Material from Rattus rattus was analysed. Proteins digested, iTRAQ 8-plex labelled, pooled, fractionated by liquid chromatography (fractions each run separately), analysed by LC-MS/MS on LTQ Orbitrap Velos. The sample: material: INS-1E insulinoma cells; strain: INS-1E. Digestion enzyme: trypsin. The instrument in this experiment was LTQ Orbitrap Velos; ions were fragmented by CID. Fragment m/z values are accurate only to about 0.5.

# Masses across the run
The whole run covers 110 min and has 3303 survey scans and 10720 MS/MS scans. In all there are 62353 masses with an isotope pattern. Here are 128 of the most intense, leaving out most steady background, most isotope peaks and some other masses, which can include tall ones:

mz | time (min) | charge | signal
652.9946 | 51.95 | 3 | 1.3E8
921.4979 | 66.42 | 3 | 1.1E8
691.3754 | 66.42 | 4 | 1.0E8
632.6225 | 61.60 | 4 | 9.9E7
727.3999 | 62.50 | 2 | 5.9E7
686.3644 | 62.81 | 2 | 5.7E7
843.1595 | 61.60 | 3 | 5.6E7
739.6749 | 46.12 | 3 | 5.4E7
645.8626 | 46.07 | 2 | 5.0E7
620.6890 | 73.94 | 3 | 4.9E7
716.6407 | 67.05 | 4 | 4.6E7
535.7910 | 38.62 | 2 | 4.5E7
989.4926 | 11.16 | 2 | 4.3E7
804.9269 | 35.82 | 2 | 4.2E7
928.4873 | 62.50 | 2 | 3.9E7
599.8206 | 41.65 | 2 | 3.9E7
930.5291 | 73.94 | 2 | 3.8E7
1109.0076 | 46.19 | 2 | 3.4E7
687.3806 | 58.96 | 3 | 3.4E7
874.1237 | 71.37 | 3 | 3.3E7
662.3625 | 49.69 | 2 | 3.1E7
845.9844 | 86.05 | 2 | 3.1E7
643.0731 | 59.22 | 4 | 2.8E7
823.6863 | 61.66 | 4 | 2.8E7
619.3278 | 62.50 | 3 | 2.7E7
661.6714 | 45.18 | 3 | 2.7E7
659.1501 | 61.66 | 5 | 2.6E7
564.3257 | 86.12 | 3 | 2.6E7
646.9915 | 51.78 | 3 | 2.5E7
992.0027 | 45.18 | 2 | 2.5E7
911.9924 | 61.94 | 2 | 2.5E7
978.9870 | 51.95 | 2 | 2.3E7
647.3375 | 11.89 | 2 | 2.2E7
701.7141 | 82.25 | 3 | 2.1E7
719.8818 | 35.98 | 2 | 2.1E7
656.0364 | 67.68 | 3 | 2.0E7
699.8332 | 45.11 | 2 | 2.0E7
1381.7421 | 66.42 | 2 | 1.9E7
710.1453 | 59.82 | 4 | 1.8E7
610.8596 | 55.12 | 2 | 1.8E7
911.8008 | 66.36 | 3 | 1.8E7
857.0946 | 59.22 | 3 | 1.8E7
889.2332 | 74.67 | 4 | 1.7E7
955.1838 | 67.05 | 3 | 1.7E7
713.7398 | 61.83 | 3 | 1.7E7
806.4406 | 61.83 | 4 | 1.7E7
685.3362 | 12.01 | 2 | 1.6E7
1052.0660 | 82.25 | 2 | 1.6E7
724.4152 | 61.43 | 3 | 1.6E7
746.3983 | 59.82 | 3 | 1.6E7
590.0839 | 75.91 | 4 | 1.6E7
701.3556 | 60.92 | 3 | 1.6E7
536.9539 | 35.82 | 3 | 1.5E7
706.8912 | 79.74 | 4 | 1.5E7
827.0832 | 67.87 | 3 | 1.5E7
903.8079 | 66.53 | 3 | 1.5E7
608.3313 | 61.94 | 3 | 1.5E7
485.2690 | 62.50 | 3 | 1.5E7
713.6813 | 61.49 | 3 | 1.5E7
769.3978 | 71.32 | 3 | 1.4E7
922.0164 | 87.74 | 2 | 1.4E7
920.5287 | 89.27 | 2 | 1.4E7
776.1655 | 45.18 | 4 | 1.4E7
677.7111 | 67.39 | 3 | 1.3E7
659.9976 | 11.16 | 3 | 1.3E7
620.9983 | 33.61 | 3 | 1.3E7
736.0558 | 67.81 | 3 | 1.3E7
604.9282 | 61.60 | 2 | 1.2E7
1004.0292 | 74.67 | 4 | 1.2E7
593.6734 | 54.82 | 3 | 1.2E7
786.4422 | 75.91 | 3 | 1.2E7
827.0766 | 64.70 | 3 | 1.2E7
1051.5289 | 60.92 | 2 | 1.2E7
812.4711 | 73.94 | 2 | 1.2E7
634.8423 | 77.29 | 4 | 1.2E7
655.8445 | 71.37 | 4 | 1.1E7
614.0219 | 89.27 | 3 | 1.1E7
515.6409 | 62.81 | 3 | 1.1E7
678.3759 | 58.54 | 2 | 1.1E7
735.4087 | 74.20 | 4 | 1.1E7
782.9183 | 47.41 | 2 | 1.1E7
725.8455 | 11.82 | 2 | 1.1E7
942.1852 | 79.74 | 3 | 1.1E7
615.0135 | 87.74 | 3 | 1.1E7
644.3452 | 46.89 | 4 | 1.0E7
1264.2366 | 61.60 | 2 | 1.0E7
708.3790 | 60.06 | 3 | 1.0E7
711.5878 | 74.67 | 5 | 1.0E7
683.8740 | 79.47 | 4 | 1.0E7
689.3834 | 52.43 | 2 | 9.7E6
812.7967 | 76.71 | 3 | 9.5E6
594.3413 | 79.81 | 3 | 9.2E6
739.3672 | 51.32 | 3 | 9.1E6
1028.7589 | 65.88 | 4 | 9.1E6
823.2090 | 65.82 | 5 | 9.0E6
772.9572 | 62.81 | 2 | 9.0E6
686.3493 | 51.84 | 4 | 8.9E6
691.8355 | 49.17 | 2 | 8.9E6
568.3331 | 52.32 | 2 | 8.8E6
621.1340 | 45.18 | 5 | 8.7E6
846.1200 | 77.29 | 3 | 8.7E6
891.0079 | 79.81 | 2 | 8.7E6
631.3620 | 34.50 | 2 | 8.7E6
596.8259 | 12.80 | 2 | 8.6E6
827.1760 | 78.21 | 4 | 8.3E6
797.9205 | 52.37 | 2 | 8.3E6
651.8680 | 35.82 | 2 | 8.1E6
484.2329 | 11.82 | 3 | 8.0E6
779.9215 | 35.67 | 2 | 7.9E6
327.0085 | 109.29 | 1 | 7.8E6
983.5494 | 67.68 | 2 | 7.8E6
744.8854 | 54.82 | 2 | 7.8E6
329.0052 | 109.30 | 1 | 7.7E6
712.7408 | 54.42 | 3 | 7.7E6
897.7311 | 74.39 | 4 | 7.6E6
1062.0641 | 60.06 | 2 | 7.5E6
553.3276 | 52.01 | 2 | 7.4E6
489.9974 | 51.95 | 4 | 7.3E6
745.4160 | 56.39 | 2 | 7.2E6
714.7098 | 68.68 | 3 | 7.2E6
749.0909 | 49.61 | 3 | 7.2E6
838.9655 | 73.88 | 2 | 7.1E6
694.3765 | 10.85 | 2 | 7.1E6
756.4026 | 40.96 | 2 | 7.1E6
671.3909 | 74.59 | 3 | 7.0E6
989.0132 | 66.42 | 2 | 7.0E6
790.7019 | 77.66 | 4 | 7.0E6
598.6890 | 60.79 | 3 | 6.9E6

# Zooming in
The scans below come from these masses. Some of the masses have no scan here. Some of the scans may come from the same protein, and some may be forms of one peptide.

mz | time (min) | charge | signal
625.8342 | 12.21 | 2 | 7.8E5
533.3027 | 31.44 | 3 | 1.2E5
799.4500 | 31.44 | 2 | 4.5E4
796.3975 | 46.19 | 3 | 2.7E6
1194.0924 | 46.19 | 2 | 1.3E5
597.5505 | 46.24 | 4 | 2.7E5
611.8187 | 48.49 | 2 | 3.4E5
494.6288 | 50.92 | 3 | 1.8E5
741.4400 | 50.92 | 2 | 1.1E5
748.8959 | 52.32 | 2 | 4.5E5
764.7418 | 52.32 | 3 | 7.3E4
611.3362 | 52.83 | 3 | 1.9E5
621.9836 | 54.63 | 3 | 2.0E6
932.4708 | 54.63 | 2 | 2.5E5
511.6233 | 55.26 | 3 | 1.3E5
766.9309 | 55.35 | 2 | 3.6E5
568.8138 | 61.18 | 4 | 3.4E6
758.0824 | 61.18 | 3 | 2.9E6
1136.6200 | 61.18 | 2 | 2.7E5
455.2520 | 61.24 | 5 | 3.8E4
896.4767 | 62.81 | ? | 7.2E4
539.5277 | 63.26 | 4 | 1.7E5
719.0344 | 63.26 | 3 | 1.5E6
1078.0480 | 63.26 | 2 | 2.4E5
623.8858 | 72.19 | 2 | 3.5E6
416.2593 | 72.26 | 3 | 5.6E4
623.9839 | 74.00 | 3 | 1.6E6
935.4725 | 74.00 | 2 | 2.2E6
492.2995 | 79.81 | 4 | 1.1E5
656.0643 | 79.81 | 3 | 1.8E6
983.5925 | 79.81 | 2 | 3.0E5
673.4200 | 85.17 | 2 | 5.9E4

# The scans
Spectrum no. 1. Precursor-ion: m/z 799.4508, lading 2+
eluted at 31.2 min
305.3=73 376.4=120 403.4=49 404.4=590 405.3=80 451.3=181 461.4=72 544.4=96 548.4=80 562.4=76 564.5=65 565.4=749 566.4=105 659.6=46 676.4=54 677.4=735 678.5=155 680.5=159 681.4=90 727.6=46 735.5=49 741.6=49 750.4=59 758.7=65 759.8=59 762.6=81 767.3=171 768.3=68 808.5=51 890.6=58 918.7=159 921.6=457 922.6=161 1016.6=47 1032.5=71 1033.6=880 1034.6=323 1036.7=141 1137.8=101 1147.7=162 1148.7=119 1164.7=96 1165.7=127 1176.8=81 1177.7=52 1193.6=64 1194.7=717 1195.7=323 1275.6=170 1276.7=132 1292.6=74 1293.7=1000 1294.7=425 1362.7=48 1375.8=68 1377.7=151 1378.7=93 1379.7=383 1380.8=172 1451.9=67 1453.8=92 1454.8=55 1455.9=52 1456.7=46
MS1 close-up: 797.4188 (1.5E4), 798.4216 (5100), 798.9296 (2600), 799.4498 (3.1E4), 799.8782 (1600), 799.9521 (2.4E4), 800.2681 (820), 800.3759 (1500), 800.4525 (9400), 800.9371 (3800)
Best match: [iTRAQ8plex]-VGTDIQDNK[iTRAQ8plex] (very strong, 99%)
Source protein: Farnesyl pyrophosphate synthase (Fdps, P05369, Rattus norvegicus)
Marked peaks: a1 = 376.4; b1 = 404.4; b1 isotope = 405.3; y1 = 451.3; b2 = 461.4; b3-H2O = 544.4; y2-NH3 = 548.4; b3 = 562.4; y2 = 565.4; y2 isotope = 566.4; b4-H2O = 659.6; b4 = 677.4; b4 isotope = 678.5; y3 = 680.5; y3 isotope = 681.4; a5 = 762.6; y4 = 808.5; a6 = 890.6; b6 = 918.7; y5 = 921.6; y5 isotope = 922.6; b7-NH3 = 1016.6; b7 = 1033.6; b7 isotope = 1034.6; y6 = 1036.7; y7 = 1137.8; b8 = 1147.7; b8 isotope = 1148.7; y8-H2O = 1176.8; y8 = 1194.7; y8 isotope = 1195.7

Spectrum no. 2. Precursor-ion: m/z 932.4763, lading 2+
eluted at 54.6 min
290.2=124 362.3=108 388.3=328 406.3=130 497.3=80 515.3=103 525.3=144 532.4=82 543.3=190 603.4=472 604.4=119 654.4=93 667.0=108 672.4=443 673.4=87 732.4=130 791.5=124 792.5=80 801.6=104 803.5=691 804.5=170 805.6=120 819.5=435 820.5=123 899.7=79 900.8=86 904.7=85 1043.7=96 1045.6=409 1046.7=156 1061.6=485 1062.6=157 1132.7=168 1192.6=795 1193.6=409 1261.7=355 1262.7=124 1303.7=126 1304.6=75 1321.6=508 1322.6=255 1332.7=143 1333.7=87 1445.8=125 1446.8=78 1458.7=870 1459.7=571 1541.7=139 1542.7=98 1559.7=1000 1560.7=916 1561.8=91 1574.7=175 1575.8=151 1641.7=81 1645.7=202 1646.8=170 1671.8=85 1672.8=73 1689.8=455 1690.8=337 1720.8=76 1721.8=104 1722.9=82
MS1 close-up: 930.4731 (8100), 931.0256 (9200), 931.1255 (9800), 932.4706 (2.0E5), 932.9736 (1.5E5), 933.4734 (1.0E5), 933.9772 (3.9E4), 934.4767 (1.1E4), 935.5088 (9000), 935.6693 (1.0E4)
Best match: [iTRAQ8plex]-THEFIEAEAIEDR (strong, 90%)
Source protein: SAFB-like transcription modulator (Sltm, A0A0G2K904, Rattus norvegicus)
Marked peaks: y2 = 290.2; b1 = 406.3; y4-NH3 or a2 = 515.3; b2-H2O = 525.3; y4 = 532.4; b2 = 543.3; y5 = 603.4; y5 isotope = 604.4; b3-H2O = 654.4; b9^2 = 667.0; b3 = 672.4; b3 isotope = 673.4; y6 = 732.4; a4 = 791.5; y7 = 803.5; y7 isotope = 804.5; b4 = 819.5; b4 isotope = 820.5; b6-H2O = 1043.7; y9 = 1045.6; y9 isotope = 1046.7; b6 = 1061.6; b6 isotope = 1062.6; b7 = 1132.7; y10 = 1192.6; y10 isotope = 1193.6; b8 = 1261.7; b8 isotope = 1262.7; y11-H2O = 1303.7; y11 = 1321.6; y11 isotope = 1322.6; b9 = 1332.7; b9 isotope = 1333.7; b10 = 1445.8; b10 isotope = 1446.8; y12 = 1458.7; y12 isotope = 1459.7; b11 = 1574.7; b11 isotope = 1575.8; b12-H2O = 1671.8; b12 = 1689.8; b12 isotope = 1690.8

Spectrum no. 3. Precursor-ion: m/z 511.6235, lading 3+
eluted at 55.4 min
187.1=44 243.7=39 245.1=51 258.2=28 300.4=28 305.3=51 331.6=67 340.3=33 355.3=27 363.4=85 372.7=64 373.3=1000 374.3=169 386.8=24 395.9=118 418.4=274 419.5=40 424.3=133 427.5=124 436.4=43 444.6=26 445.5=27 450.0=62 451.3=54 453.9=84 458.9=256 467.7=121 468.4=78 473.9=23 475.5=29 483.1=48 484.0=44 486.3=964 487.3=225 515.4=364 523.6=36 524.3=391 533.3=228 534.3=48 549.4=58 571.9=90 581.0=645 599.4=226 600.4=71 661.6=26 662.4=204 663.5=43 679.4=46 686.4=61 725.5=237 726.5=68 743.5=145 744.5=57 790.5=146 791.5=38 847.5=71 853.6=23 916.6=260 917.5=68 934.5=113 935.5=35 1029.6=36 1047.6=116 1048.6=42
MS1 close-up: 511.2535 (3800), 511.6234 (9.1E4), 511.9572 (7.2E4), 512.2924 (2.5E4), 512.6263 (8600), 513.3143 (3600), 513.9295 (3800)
Best match: [iTRAQ8plex]-LDEQGSIIPTR (very strong, 99%)
Source protein: Anaphase-promoting complex subunit 4 (Anapc4, A0ABK0LM14, Rattus norvegicus)
Marked peaks: y4^2 = 243.7; y2-H2O = 258.2; y5^2 = 300.4; y3-H2O = 355.3; y7-H2O^2 = 363.4; y3 = 373.3; y3 isotope = 374.3; b4^2 = 395.9; b1 = 418.4; b1 isotope = 419.5; b5^2 = 424.3; y8-H2O^2 = 427.5; y8^2 = 436.4; b6-H2O^2 = 458.9; b6^2 = 467.7; y4 = 486.3; y4 isotope = 487.3; b2-H2O or b7-H2O^2 = 515.4; b7^2 = 524.3; b2 = 533.3; b2 isotope = 534.3; b8-H2O^2 = 571.9; b8^2 = 581.0; y5 = 599.4; y5 isotope = 600.4; b3 = 662.4; b3 isotope = 663.5; y6 = 686.4; y7-H2O = 725.5; y7 = 743.5; y7 isotope = 744.5; b4 = 790.5; b4 isotope = 791.5; b5 = 847.5; b6-H2O = 916.6; b6 = 934.5; b6 isotope = 935.5; b7-H2O = 1029.6; b7 = 1047.6; b7 isotope = 1048.6

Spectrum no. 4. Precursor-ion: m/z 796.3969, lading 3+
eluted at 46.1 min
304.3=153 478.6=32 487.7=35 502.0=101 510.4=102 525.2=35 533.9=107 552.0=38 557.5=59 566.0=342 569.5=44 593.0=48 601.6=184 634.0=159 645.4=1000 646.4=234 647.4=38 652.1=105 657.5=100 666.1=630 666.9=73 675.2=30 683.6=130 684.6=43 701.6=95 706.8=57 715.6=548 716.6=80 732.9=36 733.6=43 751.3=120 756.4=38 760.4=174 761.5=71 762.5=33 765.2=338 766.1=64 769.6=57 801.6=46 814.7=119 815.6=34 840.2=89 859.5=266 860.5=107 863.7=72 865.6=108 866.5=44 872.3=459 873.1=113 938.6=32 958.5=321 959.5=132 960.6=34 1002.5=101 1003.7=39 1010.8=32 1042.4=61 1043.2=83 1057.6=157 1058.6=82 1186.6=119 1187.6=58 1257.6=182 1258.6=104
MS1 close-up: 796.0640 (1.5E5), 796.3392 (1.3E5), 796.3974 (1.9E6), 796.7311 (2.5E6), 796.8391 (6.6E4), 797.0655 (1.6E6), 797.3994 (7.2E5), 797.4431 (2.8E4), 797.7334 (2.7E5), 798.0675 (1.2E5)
Best match: [iTRAQ8plex]-M[Oxidation]TVVNHQAEVVVDPEDER (very strong, 99%)
Source protein: Bystin (Bysl, Q80WL2, Rattus norvegicus)
Marked peaks: y2 = 304.3; b6^2 = 502.0; b7^2 = 566.0; b8^2 = 601.6; y5 = 645.4; y5 isotope = 646.4; b9^2 = 666.1; b10^2 = 715.6; y6 = 760.4; y6 isotope = 761.5; b11^2 = 765.2; b12^2 = 814.7; y7 = 859.5; y7 isotope = 860.5; b5 = 865.6; b5 isotope = 866.5; b13^2 = 872.3; y8 = 958.5; y8 isotope = 959.5; b6 = 1002.5; b6 isotope = 1003.7; y9 = 1057.6; y9 isotope = 1058.6; y10 = 1186.6; y10 isotope = 1187.6; y11 = 1257.6; y11 isotope = 1258.6

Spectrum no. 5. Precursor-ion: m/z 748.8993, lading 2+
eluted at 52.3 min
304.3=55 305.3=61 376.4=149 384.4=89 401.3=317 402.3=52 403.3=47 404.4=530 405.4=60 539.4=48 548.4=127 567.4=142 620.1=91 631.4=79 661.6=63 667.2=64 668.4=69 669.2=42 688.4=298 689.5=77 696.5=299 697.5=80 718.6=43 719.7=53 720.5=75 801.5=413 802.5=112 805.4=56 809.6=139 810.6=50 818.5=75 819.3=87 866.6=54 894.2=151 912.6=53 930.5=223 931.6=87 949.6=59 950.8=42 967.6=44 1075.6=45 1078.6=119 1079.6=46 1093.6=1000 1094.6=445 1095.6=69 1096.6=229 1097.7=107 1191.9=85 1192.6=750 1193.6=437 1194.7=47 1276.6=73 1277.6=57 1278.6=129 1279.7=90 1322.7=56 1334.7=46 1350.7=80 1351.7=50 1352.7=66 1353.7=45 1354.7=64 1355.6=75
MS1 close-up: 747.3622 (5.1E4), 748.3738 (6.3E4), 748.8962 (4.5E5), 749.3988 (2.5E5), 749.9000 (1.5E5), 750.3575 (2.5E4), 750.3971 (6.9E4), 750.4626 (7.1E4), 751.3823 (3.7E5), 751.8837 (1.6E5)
Best match: [iTRAQ8plex]-VYELGTEPER (very strong, 99%)
Source protein: AT-rich interaction domain 1B (Arid1b, A0ABK0M6J6, Rattus norvegicus)
Marked peaks: y2 = 304.3; a1 = 376.4; y3 = 401.3; y3 isotope = 402.3; b1 = 404.4; b1 isotope = 405.4; a2 = 539.4; b2 = 567.4; y5 = 631.4; a3 = 668.4; y6 = 688.4; y6 isotope = 689.5; b3 = 696.5; b3 isotope = 697.5; y7 = 801.5; y7 isotope = 802.5; b4 = 809.6; b4 isotope = 810.6; b5 = 866.6; y8-H2O = 912.6; y8 = 930.5; y8 isotope = 931.6; b6-H2O = 949.6; b6-H2O isotope = 950.8; b6 = 967.6; y9-H2O = 1075.6; b7-H2O = 1078.6; b7-H2O isotope = 1079.6; y9 = 1093.6; y9 isotope = 1094.6; b7 = 1096.6; b7 isotope = 1097.7; b9 = 1322.7

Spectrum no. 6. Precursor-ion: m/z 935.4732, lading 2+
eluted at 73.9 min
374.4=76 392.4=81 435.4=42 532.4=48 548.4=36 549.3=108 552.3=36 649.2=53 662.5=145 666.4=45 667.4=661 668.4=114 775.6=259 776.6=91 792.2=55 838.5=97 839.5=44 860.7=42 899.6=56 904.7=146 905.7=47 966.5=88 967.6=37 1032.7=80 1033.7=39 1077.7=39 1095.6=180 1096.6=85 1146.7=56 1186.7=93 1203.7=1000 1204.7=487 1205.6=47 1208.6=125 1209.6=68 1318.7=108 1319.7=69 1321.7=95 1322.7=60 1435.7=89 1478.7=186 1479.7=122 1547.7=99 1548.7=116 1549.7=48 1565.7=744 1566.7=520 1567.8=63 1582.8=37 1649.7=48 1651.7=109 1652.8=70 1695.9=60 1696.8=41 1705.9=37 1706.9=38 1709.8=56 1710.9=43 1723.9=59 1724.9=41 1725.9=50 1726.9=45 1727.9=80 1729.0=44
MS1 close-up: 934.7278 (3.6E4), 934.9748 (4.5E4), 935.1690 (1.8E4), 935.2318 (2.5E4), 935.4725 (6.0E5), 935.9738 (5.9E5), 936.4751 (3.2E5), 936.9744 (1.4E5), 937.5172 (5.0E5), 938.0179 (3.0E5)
Best match: [iTRAQ8plex]-SC[Carbamidomethyl]DGNQELLNFLR (very strong, 99%)
Source protein: Tyrosine-protein kinase BAZ1B (Baz1b, A6J0E2, Rattus norvegicus)
Marked peaks: b1 = 392.4; y3 = 435.4; y4-NH3 = 532.4; y4 = 549.3; b2 = 552.3; y5 = 662.5; b3 = 667.4; b3 isotope = 668.4; y6 = 775.6; y6 isotope = 776.6; b5 = 838.5; b5 isotope = 839.5; y7 = 904.7; y7 isotope = 905.7; b6 = 966.5; b6 isotope = 967.6; y8 = 1032.7; y8 isotope = 1033.7; b7 = 1095.6; b7 isotope = 1096.6; y9 = 1146.7; y10-NH3 = 1186.7; y10 = 1203.7; y10 isotope = 1204.7; b8 = 1208.6; b8 isotope = 1209.6; y11 = 1318.7; y11 isotope = 1319.7; b9 = 1321.7; b9 isotope = 1322.7; b10 = 1435.7; y12 = 1478.7; y12 isotope = 1479.7; b11-NH3 = 1565.7; b11-NH3 isotope = 1566.7; b11 = 1582.8; b12 = 1695.9; b12 isotope = 1696.8

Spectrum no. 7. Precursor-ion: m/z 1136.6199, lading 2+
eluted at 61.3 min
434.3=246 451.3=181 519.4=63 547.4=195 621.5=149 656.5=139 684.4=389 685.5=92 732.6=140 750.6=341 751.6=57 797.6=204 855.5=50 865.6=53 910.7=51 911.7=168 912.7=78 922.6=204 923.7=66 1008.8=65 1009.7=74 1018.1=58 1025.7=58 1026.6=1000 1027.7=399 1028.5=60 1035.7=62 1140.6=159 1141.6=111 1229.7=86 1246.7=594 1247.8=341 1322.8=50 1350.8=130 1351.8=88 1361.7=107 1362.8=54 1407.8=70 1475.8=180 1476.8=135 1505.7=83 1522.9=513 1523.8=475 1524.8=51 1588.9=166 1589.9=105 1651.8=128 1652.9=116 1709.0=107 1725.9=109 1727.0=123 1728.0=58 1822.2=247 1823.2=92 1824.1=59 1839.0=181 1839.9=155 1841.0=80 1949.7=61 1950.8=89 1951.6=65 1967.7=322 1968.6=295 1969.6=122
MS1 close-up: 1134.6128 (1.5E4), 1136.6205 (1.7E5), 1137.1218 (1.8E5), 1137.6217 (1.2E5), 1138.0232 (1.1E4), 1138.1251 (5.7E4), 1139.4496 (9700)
Best match: [iTRAQ8plex]-ELHLNDNPLGDEGLK[iTRAQ8plex] (very strong, 99%)
Source protein: Ribonuclease inhibitor (Rnh1, P29315, Rattus norvegicus)
Marked peaks: b1 = 434.3; y1 = 451.3; a2 = 519.4; b2 = 547.4; y3 = 621.5; a3 = 656.5; b3 = 684.4; b3 isotope = 685.5; y4-H2O = 732.6; y4 = 750.6; y4 isotope = 751.6; b4 = 797.6; y5 = 865.6; b5 = 911.7; b5 isotope = 912.7; y6 = 922.6; y6 isotope = 923.7; b6-H2O = 1008.8; b6-NH3 = 1009.7; b6 = 1026.6; b6 isotope = 1027.7; y7 = 1035.7; b7 = 1140.6; b7 isotope = 1141.6; y9-NH3 = 1229.7; y9 = 1246.7; y9 isotope = 1247.8; a9 = 1322.8; b9 = 1350.8; b9 isotope = 1351.8; y10 = 1361.7; y10 isotope = 1362.8; b10 = 1407.8; y11 = 1475.8; y11 isotope = 1476.8; b11-NH3 = 1505.7; b11 = 1522.9; b11 isotope = 1523.8; y12 = 1588.9; y12 isotope = 1589.9; b12 = 1651.8; b12 isotope = 1652.9; b13 or y13-NH3 = 1709.0; y13 = 1725.9; y13 isotope = 1727.0; y14 = 1839.0; y14 isotope = 1839.9

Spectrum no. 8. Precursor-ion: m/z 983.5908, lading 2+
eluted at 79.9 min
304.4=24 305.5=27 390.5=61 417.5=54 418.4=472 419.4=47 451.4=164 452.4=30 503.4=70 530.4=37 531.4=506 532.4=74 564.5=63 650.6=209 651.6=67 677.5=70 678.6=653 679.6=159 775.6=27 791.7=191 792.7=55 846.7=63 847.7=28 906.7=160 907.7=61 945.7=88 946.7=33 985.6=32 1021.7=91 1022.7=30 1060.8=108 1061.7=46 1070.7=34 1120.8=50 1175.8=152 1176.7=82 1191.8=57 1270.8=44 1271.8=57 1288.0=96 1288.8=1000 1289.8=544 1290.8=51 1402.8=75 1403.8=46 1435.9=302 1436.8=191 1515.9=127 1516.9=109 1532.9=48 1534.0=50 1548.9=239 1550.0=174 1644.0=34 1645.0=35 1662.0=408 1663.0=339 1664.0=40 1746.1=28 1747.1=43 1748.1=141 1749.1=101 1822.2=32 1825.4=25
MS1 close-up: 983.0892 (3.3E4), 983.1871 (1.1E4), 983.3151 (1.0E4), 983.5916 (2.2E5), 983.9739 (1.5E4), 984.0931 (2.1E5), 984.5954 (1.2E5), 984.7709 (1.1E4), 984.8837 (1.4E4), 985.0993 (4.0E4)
Best match: [iTRAQ8plex]-LLFPAVDDNLLK[iTRAQ8plex] (very strong, 99%)
Source protein: DNA topoisomerase 2 (Top2b, A0A8I5Y7L4, Rattus norvegicus)
Marked peaks: a1 = 390.5; b1 = 418.4; b1 isotope = 419.4; y1 = 451.4; y1 isotope = 452.4; a2 = 503.4; b2 = 531.4; b2 isotope = 532.4; y2 = 564.5; a3 = 650.6; y3 = 677.5; b3 = 678.6; b3 isotope = 679.6; b4 = 775.6; y4 = 791.7; y4 isotope = 792.7; b5 = 846.7; b5 isotope = 847.7; y5 = 906.7; y5 isotope = 907.7; b6 = 945.7; b6 isotope = 946.7; y6 = 1021.7; y6 isotope = 1022.7; b7 = 1060.8; b7 isotope = 1061.7; y7 = 1120.8; b8 = 1175.8; b8 isotope = 1176.7; y8 = 1191.8; y9-H2O = 1270.8; y9 = 1288.8; b10 = 1402.8; b10 isotope = 1403.8; y10 = 1435.9; y10 isotope = 1436.8; b11 = 1515.9; b11 isotope = 1516.9; y11 = 1548.9; y11 isotope = 1550.0

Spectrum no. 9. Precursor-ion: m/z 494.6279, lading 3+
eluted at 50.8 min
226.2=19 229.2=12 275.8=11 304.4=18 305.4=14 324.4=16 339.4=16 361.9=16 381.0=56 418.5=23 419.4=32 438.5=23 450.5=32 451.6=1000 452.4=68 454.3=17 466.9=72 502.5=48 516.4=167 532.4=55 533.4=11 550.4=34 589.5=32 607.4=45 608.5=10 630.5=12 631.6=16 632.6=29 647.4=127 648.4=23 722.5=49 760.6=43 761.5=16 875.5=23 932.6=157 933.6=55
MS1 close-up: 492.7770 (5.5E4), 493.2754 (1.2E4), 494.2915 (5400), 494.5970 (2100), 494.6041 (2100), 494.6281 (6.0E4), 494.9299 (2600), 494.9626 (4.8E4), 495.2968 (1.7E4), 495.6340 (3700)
Best match: [iTRAQ8plex]-NLDIN[Deamidated]GVK[iTRAQ8plex] (very strong, 99%)
Source protein: SAFB-like transcription modulator (Sltm, A0A0G2K904, Rattus norvegicus)
Marked peaks: b4^2 = 381.0; y5^2 = 418.5; b1 = 419.4; b5^2 = 438.5; y1 = 451.6; b7^2 = 516.4; y2 = 550.4; y3-H2O = 589.5; y3 = 607.4; y3 isotope = 608.5; b3 = 647.4; b3 isotope = 648.4; y4 = 722.5; b4 = 760.6; b4 isotope = 761.5; b5 = 875.5; b6 = 932.6

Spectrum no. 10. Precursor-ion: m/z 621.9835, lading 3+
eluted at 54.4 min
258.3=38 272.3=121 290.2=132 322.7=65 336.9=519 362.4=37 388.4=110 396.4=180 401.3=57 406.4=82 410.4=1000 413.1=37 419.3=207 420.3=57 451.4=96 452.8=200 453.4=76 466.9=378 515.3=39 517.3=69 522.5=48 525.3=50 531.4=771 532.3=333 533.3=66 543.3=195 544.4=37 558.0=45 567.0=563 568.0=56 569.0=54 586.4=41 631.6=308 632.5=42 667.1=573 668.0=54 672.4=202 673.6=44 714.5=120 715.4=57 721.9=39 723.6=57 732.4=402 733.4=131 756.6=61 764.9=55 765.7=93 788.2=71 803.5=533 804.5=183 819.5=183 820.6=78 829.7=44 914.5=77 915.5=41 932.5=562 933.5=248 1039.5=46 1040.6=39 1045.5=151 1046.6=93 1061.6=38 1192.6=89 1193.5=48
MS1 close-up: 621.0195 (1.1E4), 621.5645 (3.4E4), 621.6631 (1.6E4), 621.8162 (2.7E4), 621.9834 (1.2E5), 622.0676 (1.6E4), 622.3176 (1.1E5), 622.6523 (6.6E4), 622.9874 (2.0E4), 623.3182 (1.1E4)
Same neutral mass as scan 2, at another charge and at about the same time. The peaks in common include scan 2's b6, b9^2, y2, y4, y6, y7, y9 and y10.
Best match: [iTRAQ8plex]-THEFIEAEAIEDR (very strong, 99%)
Source protein: SAFB-like transcription modulator (Sltm, A0A0G2K904, Rattus norvegicus)
Marked peaks: b2^2 or y2-H2O = 272.3; y2 = 290.2; b3^2 = 336.9; b1 = 406.4; b4^2 = 410.4; y3 = 419.3; y3 isotope = 420.3; y8^2 or b5^2 = 466.9; b2-H2O = 525.3; b6^2 = 531.4; y4 = 532.3; y4 isotope = 533.3; b2 = 543.3; b2 isotope = 544.4; b7^2 = 567.0; y5-NH3 = 586.4; b8^2 = 631.6; b9^2 = 667.1; b3 = 672.4; b3 isotope = 673.6; b10-H2O^2 or y6-H2O = 714.5; b10^2 = 723.6; y6 = 732.4; y6 isotope = 733.4; y7 = 803.5; y7 isotope = 804.5; b4 = 819.5; b4 isotope = 820.6; y8 or b5 = 932.5; y9 = 1045.5; y9 isotope = 1046.6; b6 = 1061.6; y10 = 1192.6; y10 isotope = 1193.5

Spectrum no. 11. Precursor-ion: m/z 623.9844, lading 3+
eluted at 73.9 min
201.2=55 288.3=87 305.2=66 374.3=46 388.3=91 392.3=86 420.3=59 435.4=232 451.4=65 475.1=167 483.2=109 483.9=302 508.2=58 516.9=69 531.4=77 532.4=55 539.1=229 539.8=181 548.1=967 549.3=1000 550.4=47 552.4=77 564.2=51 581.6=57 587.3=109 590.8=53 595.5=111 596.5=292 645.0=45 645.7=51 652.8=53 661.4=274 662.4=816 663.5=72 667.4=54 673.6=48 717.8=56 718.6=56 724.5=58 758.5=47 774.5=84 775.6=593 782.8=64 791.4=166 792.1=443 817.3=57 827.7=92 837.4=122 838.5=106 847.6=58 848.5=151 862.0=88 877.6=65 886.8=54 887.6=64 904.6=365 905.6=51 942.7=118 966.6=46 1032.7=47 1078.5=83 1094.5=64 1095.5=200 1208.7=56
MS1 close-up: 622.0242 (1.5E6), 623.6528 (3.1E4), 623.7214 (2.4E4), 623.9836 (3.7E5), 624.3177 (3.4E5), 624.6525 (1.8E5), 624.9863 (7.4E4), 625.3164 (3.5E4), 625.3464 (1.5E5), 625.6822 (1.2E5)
The same neutral mass as scan 6, in a different charge state and at about the same time. The peaks in common include scan 6's b7, b8, y3, y4, y5, y6, y7 and y8.
Best match: [iTRAQ8plex]-SC[Carbamidomethyl]DGNQELLNFLR (very strong, 99%)
Source protein: Tyrosine-protein kinase BAZ1B (Baz1b, A6J0E2, Rattus norvegicus)
Marked peaks: y2 = 288.3; y6^2 = 388.3; b1 = 392.3; y3 = 435.4; b6-H2O^2 = 475.1; b6^2 = 483.9; y8^2 = 516.9; y4-H2O = 531.4; b7^2 = 548.1; y4 = 549.3; y4 isotope = 550.4; b2 = 552.4; b9^2 = 661.4; y5 = 662.4; y5 isotope = 663.5; b3 = 667.4; y6 = 775.6; b11^2 = 792.1; b12^2 = 848.5; y7 = 904.6; y7 isotope = 905.6; b6 = 966.6; y8 = 1032.7; b7-NH3 = 1078.5; b7 = 1095.5; b8 = 1208.7

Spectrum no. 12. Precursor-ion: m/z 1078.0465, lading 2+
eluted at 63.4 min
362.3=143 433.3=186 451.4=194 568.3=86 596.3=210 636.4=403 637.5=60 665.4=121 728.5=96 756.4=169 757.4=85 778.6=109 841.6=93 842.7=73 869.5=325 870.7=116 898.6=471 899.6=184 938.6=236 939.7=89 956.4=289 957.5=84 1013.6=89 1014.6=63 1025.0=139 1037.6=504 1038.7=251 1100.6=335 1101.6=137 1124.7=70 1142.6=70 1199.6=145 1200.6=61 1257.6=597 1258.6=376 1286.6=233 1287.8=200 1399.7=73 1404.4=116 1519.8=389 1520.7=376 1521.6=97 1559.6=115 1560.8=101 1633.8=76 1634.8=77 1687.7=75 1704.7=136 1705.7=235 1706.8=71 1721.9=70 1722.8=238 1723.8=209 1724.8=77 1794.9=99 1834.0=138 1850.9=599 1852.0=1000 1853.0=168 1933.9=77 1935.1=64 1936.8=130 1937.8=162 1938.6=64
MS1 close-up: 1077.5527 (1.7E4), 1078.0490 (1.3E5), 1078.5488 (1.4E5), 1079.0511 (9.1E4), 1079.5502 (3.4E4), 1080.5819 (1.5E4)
Best match: [iTRAQ8plex]-GAYC[Carbamidomethyl]LSVSDFDNAK[iTRAQ8plex] (very strong, 99%)
Source protein: Proto-oncogene tyrosine-protein kinase Src (Src, Q9WUD9, Rattus norvegicus)
Marked peaks: b1 = 362.3; b2 = 433.3; y1 = 451.4; a3 = 568.3; b3 = 596.3; y3 = 636.4; y3 isotope = 637.5; a4 = 728.5; b4 = 756.4; b4 isotope = 757.4; a5 = 841.6; b5 = 869.5; b5 isotope = 870.7; y5 = 898.6; y5 isotope = 899.6; b6-H2O = 938.6; b6-H2O isotope = 939.7; b6 = 956.4; b6 isotope = 957.5; y6 = 1013.6; y6 isotope = 1014.6; b7-H2O = 1037.6; b7-H2O isotope = 1038.7; y7 = 1100.6; y7 isotope = 1101.6; b8-H2O = 1124.7; b8 = 1142.6; y8 = 1199.6; y8 isotope = 1200.6; b9 = 1257.6; b9 isotope = 1258.6; y9 = 1286.6; y9 isotope = 1287.8; y10 = 1399.7; b11 = 1519.8; b11 isotope = 1520.7; b12 = 1633.8; b12 isotope = 1634.8; b13-NH3 = 1687.7; b13 = 1704.7; y12 = 1722.8; y12 isotope = 1723.8

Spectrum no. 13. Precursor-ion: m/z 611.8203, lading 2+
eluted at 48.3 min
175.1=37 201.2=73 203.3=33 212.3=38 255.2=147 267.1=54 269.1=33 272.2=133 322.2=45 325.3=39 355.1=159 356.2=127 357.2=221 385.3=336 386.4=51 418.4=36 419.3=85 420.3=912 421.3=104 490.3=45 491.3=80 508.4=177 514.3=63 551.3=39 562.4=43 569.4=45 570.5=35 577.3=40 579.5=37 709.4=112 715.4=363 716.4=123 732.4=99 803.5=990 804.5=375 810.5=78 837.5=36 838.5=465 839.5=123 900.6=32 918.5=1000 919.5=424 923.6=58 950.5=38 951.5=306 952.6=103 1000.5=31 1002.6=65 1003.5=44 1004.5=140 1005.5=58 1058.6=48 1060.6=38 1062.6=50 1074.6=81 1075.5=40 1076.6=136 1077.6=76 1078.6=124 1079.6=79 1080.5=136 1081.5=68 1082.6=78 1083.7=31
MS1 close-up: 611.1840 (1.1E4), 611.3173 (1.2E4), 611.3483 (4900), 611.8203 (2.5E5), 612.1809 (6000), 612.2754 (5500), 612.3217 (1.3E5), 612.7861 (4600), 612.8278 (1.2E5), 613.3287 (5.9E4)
Best match: [iTRAQ8plex]-DAW[Dioxidation]EIPR (strong, 90%)
Source protein: Proto-oncogene tyrosine-protein kinase Src (Src, Q9WUD9, Rattus norvegicus) (or a close relative)
Marked peaks: y1 = 175.1; y2-NH3 = 255.2; y2 = 272.2; y3 = 385.3; y3 isotope = 386.4; b1 = 420.3; b1 isotope = 421.3; b2 = 491.3; y4 = 514.3; b3 = 709.4; y5-NH3 = 715.4; y5-NH3 isotope = 716.4; y5 = 732.4; y6 = 803.5; y6 isotope = 804.5; a4 = 810.5; b4 = 838.5; b4 isotope = 839.5; a5 = 923.6; b5 = 951.5; b5 isotope = 952.6

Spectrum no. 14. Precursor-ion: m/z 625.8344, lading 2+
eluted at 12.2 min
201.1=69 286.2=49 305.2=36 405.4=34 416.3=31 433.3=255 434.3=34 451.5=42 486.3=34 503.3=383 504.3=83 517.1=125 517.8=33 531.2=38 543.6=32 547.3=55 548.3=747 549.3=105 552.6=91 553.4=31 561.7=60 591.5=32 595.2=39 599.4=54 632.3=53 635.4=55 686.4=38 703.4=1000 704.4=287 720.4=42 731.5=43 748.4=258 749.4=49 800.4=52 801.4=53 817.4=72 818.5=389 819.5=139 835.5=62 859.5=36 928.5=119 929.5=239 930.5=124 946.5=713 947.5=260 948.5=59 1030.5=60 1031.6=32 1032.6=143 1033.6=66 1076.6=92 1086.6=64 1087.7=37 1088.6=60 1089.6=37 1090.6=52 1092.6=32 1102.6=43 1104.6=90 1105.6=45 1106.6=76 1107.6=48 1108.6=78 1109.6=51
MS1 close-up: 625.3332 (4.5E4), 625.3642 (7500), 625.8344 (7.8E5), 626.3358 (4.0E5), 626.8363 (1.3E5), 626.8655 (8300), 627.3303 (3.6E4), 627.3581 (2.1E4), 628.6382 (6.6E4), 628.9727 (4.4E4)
Best match: [iTRAQ8plex]-QDAESLQR (very strong, 99%)
Source protein: Farnesyl pyrophosphate synthase (Fdps, P05369, Rattus norvegicus)
Marked peaks: y2-NH3 = 286.2; a1 = 405.4; y3 = 416.3; b1 = 433.3; b1 isotope = 434.3; y4-NH3 = 486.3; y4 = 503.3; y4 isotope = 504.3; b2-NH3 = 531.2; b2 = 548.3; b2 isotope = 549.3; a3 = 591.5; y5 = 632.3; y6-NH3 = 686.4; y6 = 703.4; y6 isotope = 704.4; a4 = 720.4; b4 = 748.4; b4 isotope = 749.4; y7-H2O = 800.4; y7-NH3 = 801.4; b5-H2O = 817.4; y7 = 818.5; y7 isotope = 819.5; b5 = 835.5; b6 = 948.5; b7 = 1076.6

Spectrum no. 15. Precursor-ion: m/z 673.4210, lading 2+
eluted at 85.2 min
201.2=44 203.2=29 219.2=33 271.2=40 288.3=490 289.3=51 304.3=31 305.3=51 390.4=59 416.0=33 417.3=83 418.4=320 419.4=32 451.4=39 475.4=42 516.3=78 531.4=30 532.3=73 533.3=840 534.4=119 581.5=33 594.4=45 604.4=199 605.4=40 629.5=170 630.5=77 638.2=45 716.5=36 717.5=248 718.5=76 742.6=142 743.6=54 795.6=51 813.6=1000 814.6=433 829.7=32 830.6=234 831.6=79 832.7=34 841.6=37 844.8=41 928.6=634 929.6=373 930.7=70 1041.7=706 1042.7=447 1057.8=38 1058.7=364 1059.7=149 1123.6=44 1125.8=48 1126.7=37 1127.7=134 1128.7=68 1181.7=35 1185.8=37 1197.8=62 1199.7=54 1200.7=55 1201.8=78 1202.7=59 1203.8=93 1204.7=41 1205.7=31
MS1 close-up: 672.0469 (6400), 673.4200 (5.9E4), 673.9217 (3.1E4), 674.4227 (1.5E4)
Best match: [iTRAQ8plex]-LDAILVELR (very strong, 99%)
Source protein: Hexosyltransferase (B3galt6, D3ZQC1, Rattus norvegicus)
Marked peaks: y2-NH3 = 271.2; y2 = 288.3; a1 = 390.4; y3 = 417.3; b1 = 418.4; b1 isotope = 419.4; b2 = 533.3; b2 isotope = 534.4; b3 = 604.4; b3 isotope = 605.4; y5 = 629.5; y5 isotope = 630.5; b4 = 717.5; b4 isotope = 718.5; y6 = 742.6; y6 isotope = 743.6; y7-H2O = 795.6; y7 = 813.6; y7 isotope = 814.6; b5 = 830.6; b5 isotope = 831.6; y8 = 928.6; b7 = 1058.7; b7 isotope = 1059.7

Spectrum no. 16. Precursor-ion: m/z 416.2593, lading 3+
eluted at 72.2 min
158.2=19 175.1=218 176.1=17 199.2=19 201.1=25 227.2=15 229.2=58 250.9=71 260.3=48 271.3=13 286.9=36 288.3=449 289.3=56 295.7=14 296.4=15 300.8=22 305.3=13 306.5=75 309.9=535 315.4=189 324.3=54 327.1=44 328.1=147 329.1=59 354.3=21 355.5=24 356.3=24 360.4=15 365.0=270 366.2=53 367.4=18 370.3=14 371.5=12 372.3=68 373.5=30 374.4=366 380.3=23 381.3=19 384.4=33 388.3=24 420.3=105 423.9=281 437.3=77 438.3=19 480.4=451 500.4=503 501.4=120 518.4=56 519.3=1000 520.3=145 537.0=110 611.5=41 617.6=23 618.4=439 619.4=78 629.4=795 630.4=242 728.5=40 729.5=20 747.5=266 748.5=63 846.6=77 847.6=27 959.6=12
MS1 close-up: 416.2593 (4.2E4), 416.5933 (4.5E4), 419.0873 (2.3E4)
Best match: [iTRAQ8plex]-DVVEVLLR (very strong, 99%)
Source protein: Ankyrin repeat and sterile alpha motif domain containing 1A (Anks1a, A0A8I6AJG9, Rattus norvegicus)
Marked peaks: y1 = 175.1; y3^2 = 201.1; y4^2 = 250.9; y2 = 288.3; b3^2 = 309.9; y5^2 = 315.4; y6^2 = 365.0; b4^2 = 374.4; b1 = 420.3; b5^2 = 423.9; b6^2 = 480.4; y4 = 500.4; y4 isotope = 501.4; b2 = 519.3; b2 isotope = 520.3; b7^2 = 537.0; b3 = 618.4; b3 isotope = 619.4; y5 = 629.4; y5 isotope = 630.4; y6 = 728.5; y6 isotope = 729.5; b4 = 747.5; b4 isotope = 748.5; b5 = 846.6; b5 isotope = 847.6

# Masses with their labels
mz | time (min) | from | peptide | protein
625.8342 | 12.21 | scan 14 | [iTRAQ8plex]-QDAESLQR | Fdps
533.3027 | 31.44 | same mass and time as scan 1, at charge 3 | [iTRAQ8plex]-VGTDIQDNK[iTRAQ8plex] | Fdps
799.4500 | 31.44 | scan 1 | [iTRAQ8plex]-VGTDIQDNK[iTRAQ8plex] | Fdps
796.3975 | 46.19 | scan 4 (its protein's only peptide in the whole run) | [iTRAQ8plex]-M[Oxidation]TVVNHQAEVVVDPEDER | Bysl (rests on one peptide)
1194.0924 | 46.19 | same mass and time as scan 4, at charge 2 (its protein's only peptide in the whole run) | [iTRAQ8plex]-M[Oxidation]TVVNHQAEVVVDPEDER | Bysl (rests on one peptide)
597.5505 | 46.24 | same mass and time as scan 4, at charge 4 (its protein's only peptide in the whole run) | [iTRAQ8plex]-M[Oxidation]TVVNHQAEVVVDPEDER | Bysl (rests on one peptide)
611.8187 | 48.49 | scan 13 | [iTRAQ8plex]-DAW[Dioxidation]EIPR | Src (or a close relative)
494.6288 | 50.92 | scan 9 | [iTRAQ8plex]-NLDIN[Deamidated]GVK[iTRAQ8plex] | Sltm
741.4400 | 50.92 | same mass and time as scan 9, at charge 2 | [iTRAQ8plex]-NLDIN[Deamidated]GVK[iTRAQ8plex] | Sltm
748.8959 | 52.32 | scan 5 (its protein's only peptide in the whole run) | [iTRAQ8plex]-VYELGTEPER | Arid1b (rests on one peptide)
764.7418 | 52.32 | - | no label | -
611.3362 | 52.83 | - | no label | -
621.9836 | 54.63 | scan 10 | [iTRAQ8plex]-THEFIEAEAIEDR | Sltm
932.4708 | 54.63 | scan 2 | [iTRAQ8plex]-THEFIEAEAIEDR | Sltm
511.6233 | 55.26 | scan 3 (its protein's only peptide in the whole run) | [iTRAQ8plex]-LDEQGSIIPTR | Anapc4 (rests on one peptide)
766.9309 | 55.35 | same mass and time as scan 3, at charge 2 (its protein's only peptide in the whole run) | [iTRAQ8plex]-LDEQGSIIPTR | Anapc4 (rests on one peptide)
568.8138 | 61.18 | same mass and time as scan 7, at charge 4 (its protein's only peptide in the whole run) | [iTRAQ8plex]-ELHLNDNPLGDEGLK[iTRAQ8plex] | Rnh1 (rests on one peptide)
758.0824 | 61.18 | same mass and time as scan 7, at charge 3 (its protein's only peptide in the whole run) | [iTRAQ8plex]-ELHLNDNPLGDEGLK[iTRAQ8plex] | Rnh1 (rests on one peptide)
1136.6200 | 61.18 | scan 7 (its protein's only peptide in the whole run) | [iTRAQ8plex]-ELHLNDNPLGDEGLK[iTRAQ8plex] | Rnh1 (rests on one peptide)
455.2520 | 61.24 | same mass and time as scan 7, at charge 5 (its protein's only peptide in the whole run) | [iTRAQ8plex]-ELHLNDNPLGDEGLK[iTRAQ8plex] | Rnh1 (rests on one peptide)
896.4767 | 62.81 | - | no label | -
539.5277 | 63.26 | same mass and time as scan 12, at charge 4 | [iTRAQ8plex]-GAYC[Carbamidomethyl]LSVSDFDNAK[iTRAQ8plex] | Src
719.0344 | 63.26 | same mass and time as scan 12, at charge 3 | [iTRAQ8plex]-GAYC[Carbamidomethyl]LSVSDFDNAK[iTRAQ8plex] | Src
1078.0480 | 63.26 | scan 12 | [iTRAQ8plex]-GAYC[Carbamidomethyl]LSVSDFDNAK[iTRAQ8plex] | Src
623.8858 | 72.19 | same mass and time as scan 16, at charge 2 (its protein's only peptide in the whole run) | [iTRAQ8plex]-DVVEVLLR | Anks1a (rests on one peptide)
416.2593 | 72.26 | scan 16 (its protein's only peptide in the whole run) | [iTRAQ8plex]-DVVEVLLR | Anks1a (rests on one peptide)
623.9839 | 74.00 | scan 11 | [iTRAQ8plex]-SC[Carbamidomethyl]DGNQELLNFLR | Baz1b
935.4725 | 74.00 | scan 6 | [iTRAQ8plex]-SC[Carbamidomethyl]DGNQELLNFLR | Baz1b
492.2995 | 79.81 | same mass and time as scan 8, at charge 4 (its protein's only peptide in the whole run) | [iTRAQ8plex]-LLFPAVDDNLLK[iTRAQ8plex] | Top2b (rests on one peptide)
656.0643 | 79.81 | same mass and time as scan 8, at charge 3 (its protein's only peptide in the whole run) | [iTRAQ8plex]-LLFPAVDDNLLK[iTRAQ8plex] | Top2b (rests on one peptide)
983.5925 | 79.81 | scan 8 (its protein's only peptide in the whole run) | [iTRAQ8plex]-LLFPAVDDNLLK[iTRAQ8plex] | Top2b (rests on one peptide)
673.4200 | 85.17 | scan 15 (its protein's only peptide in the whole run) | [iTRAQ8plex]-LDAILVELR | B3galt6 (rests on one peptide)

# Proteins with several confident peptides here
- Scans 1 and 14: 2 peptides of Farnesyl pyrophosphate synthase (Fdps, P05369, Rattus norvegicus). These scans cover residues 77-84 and 258-266 of its 353 residues.
- Scans 2, 9 and 10: 2 peptides of SAFB-like transcription modulator (Sltm, A0A0G2K904, Rattus norvegicus). These scans cover residues 40-47 and 153-165 of its 1034 residues.
- Scans 12 and 13: 2 peptides of Proto-oncogene tyrosine-protein kinase Src (Src, Q9WUD9, Rattus norvegicus). These scans cover residues 185-198 and 261-267 of its 536 residues. 1 of the peptides could also come from a close relative.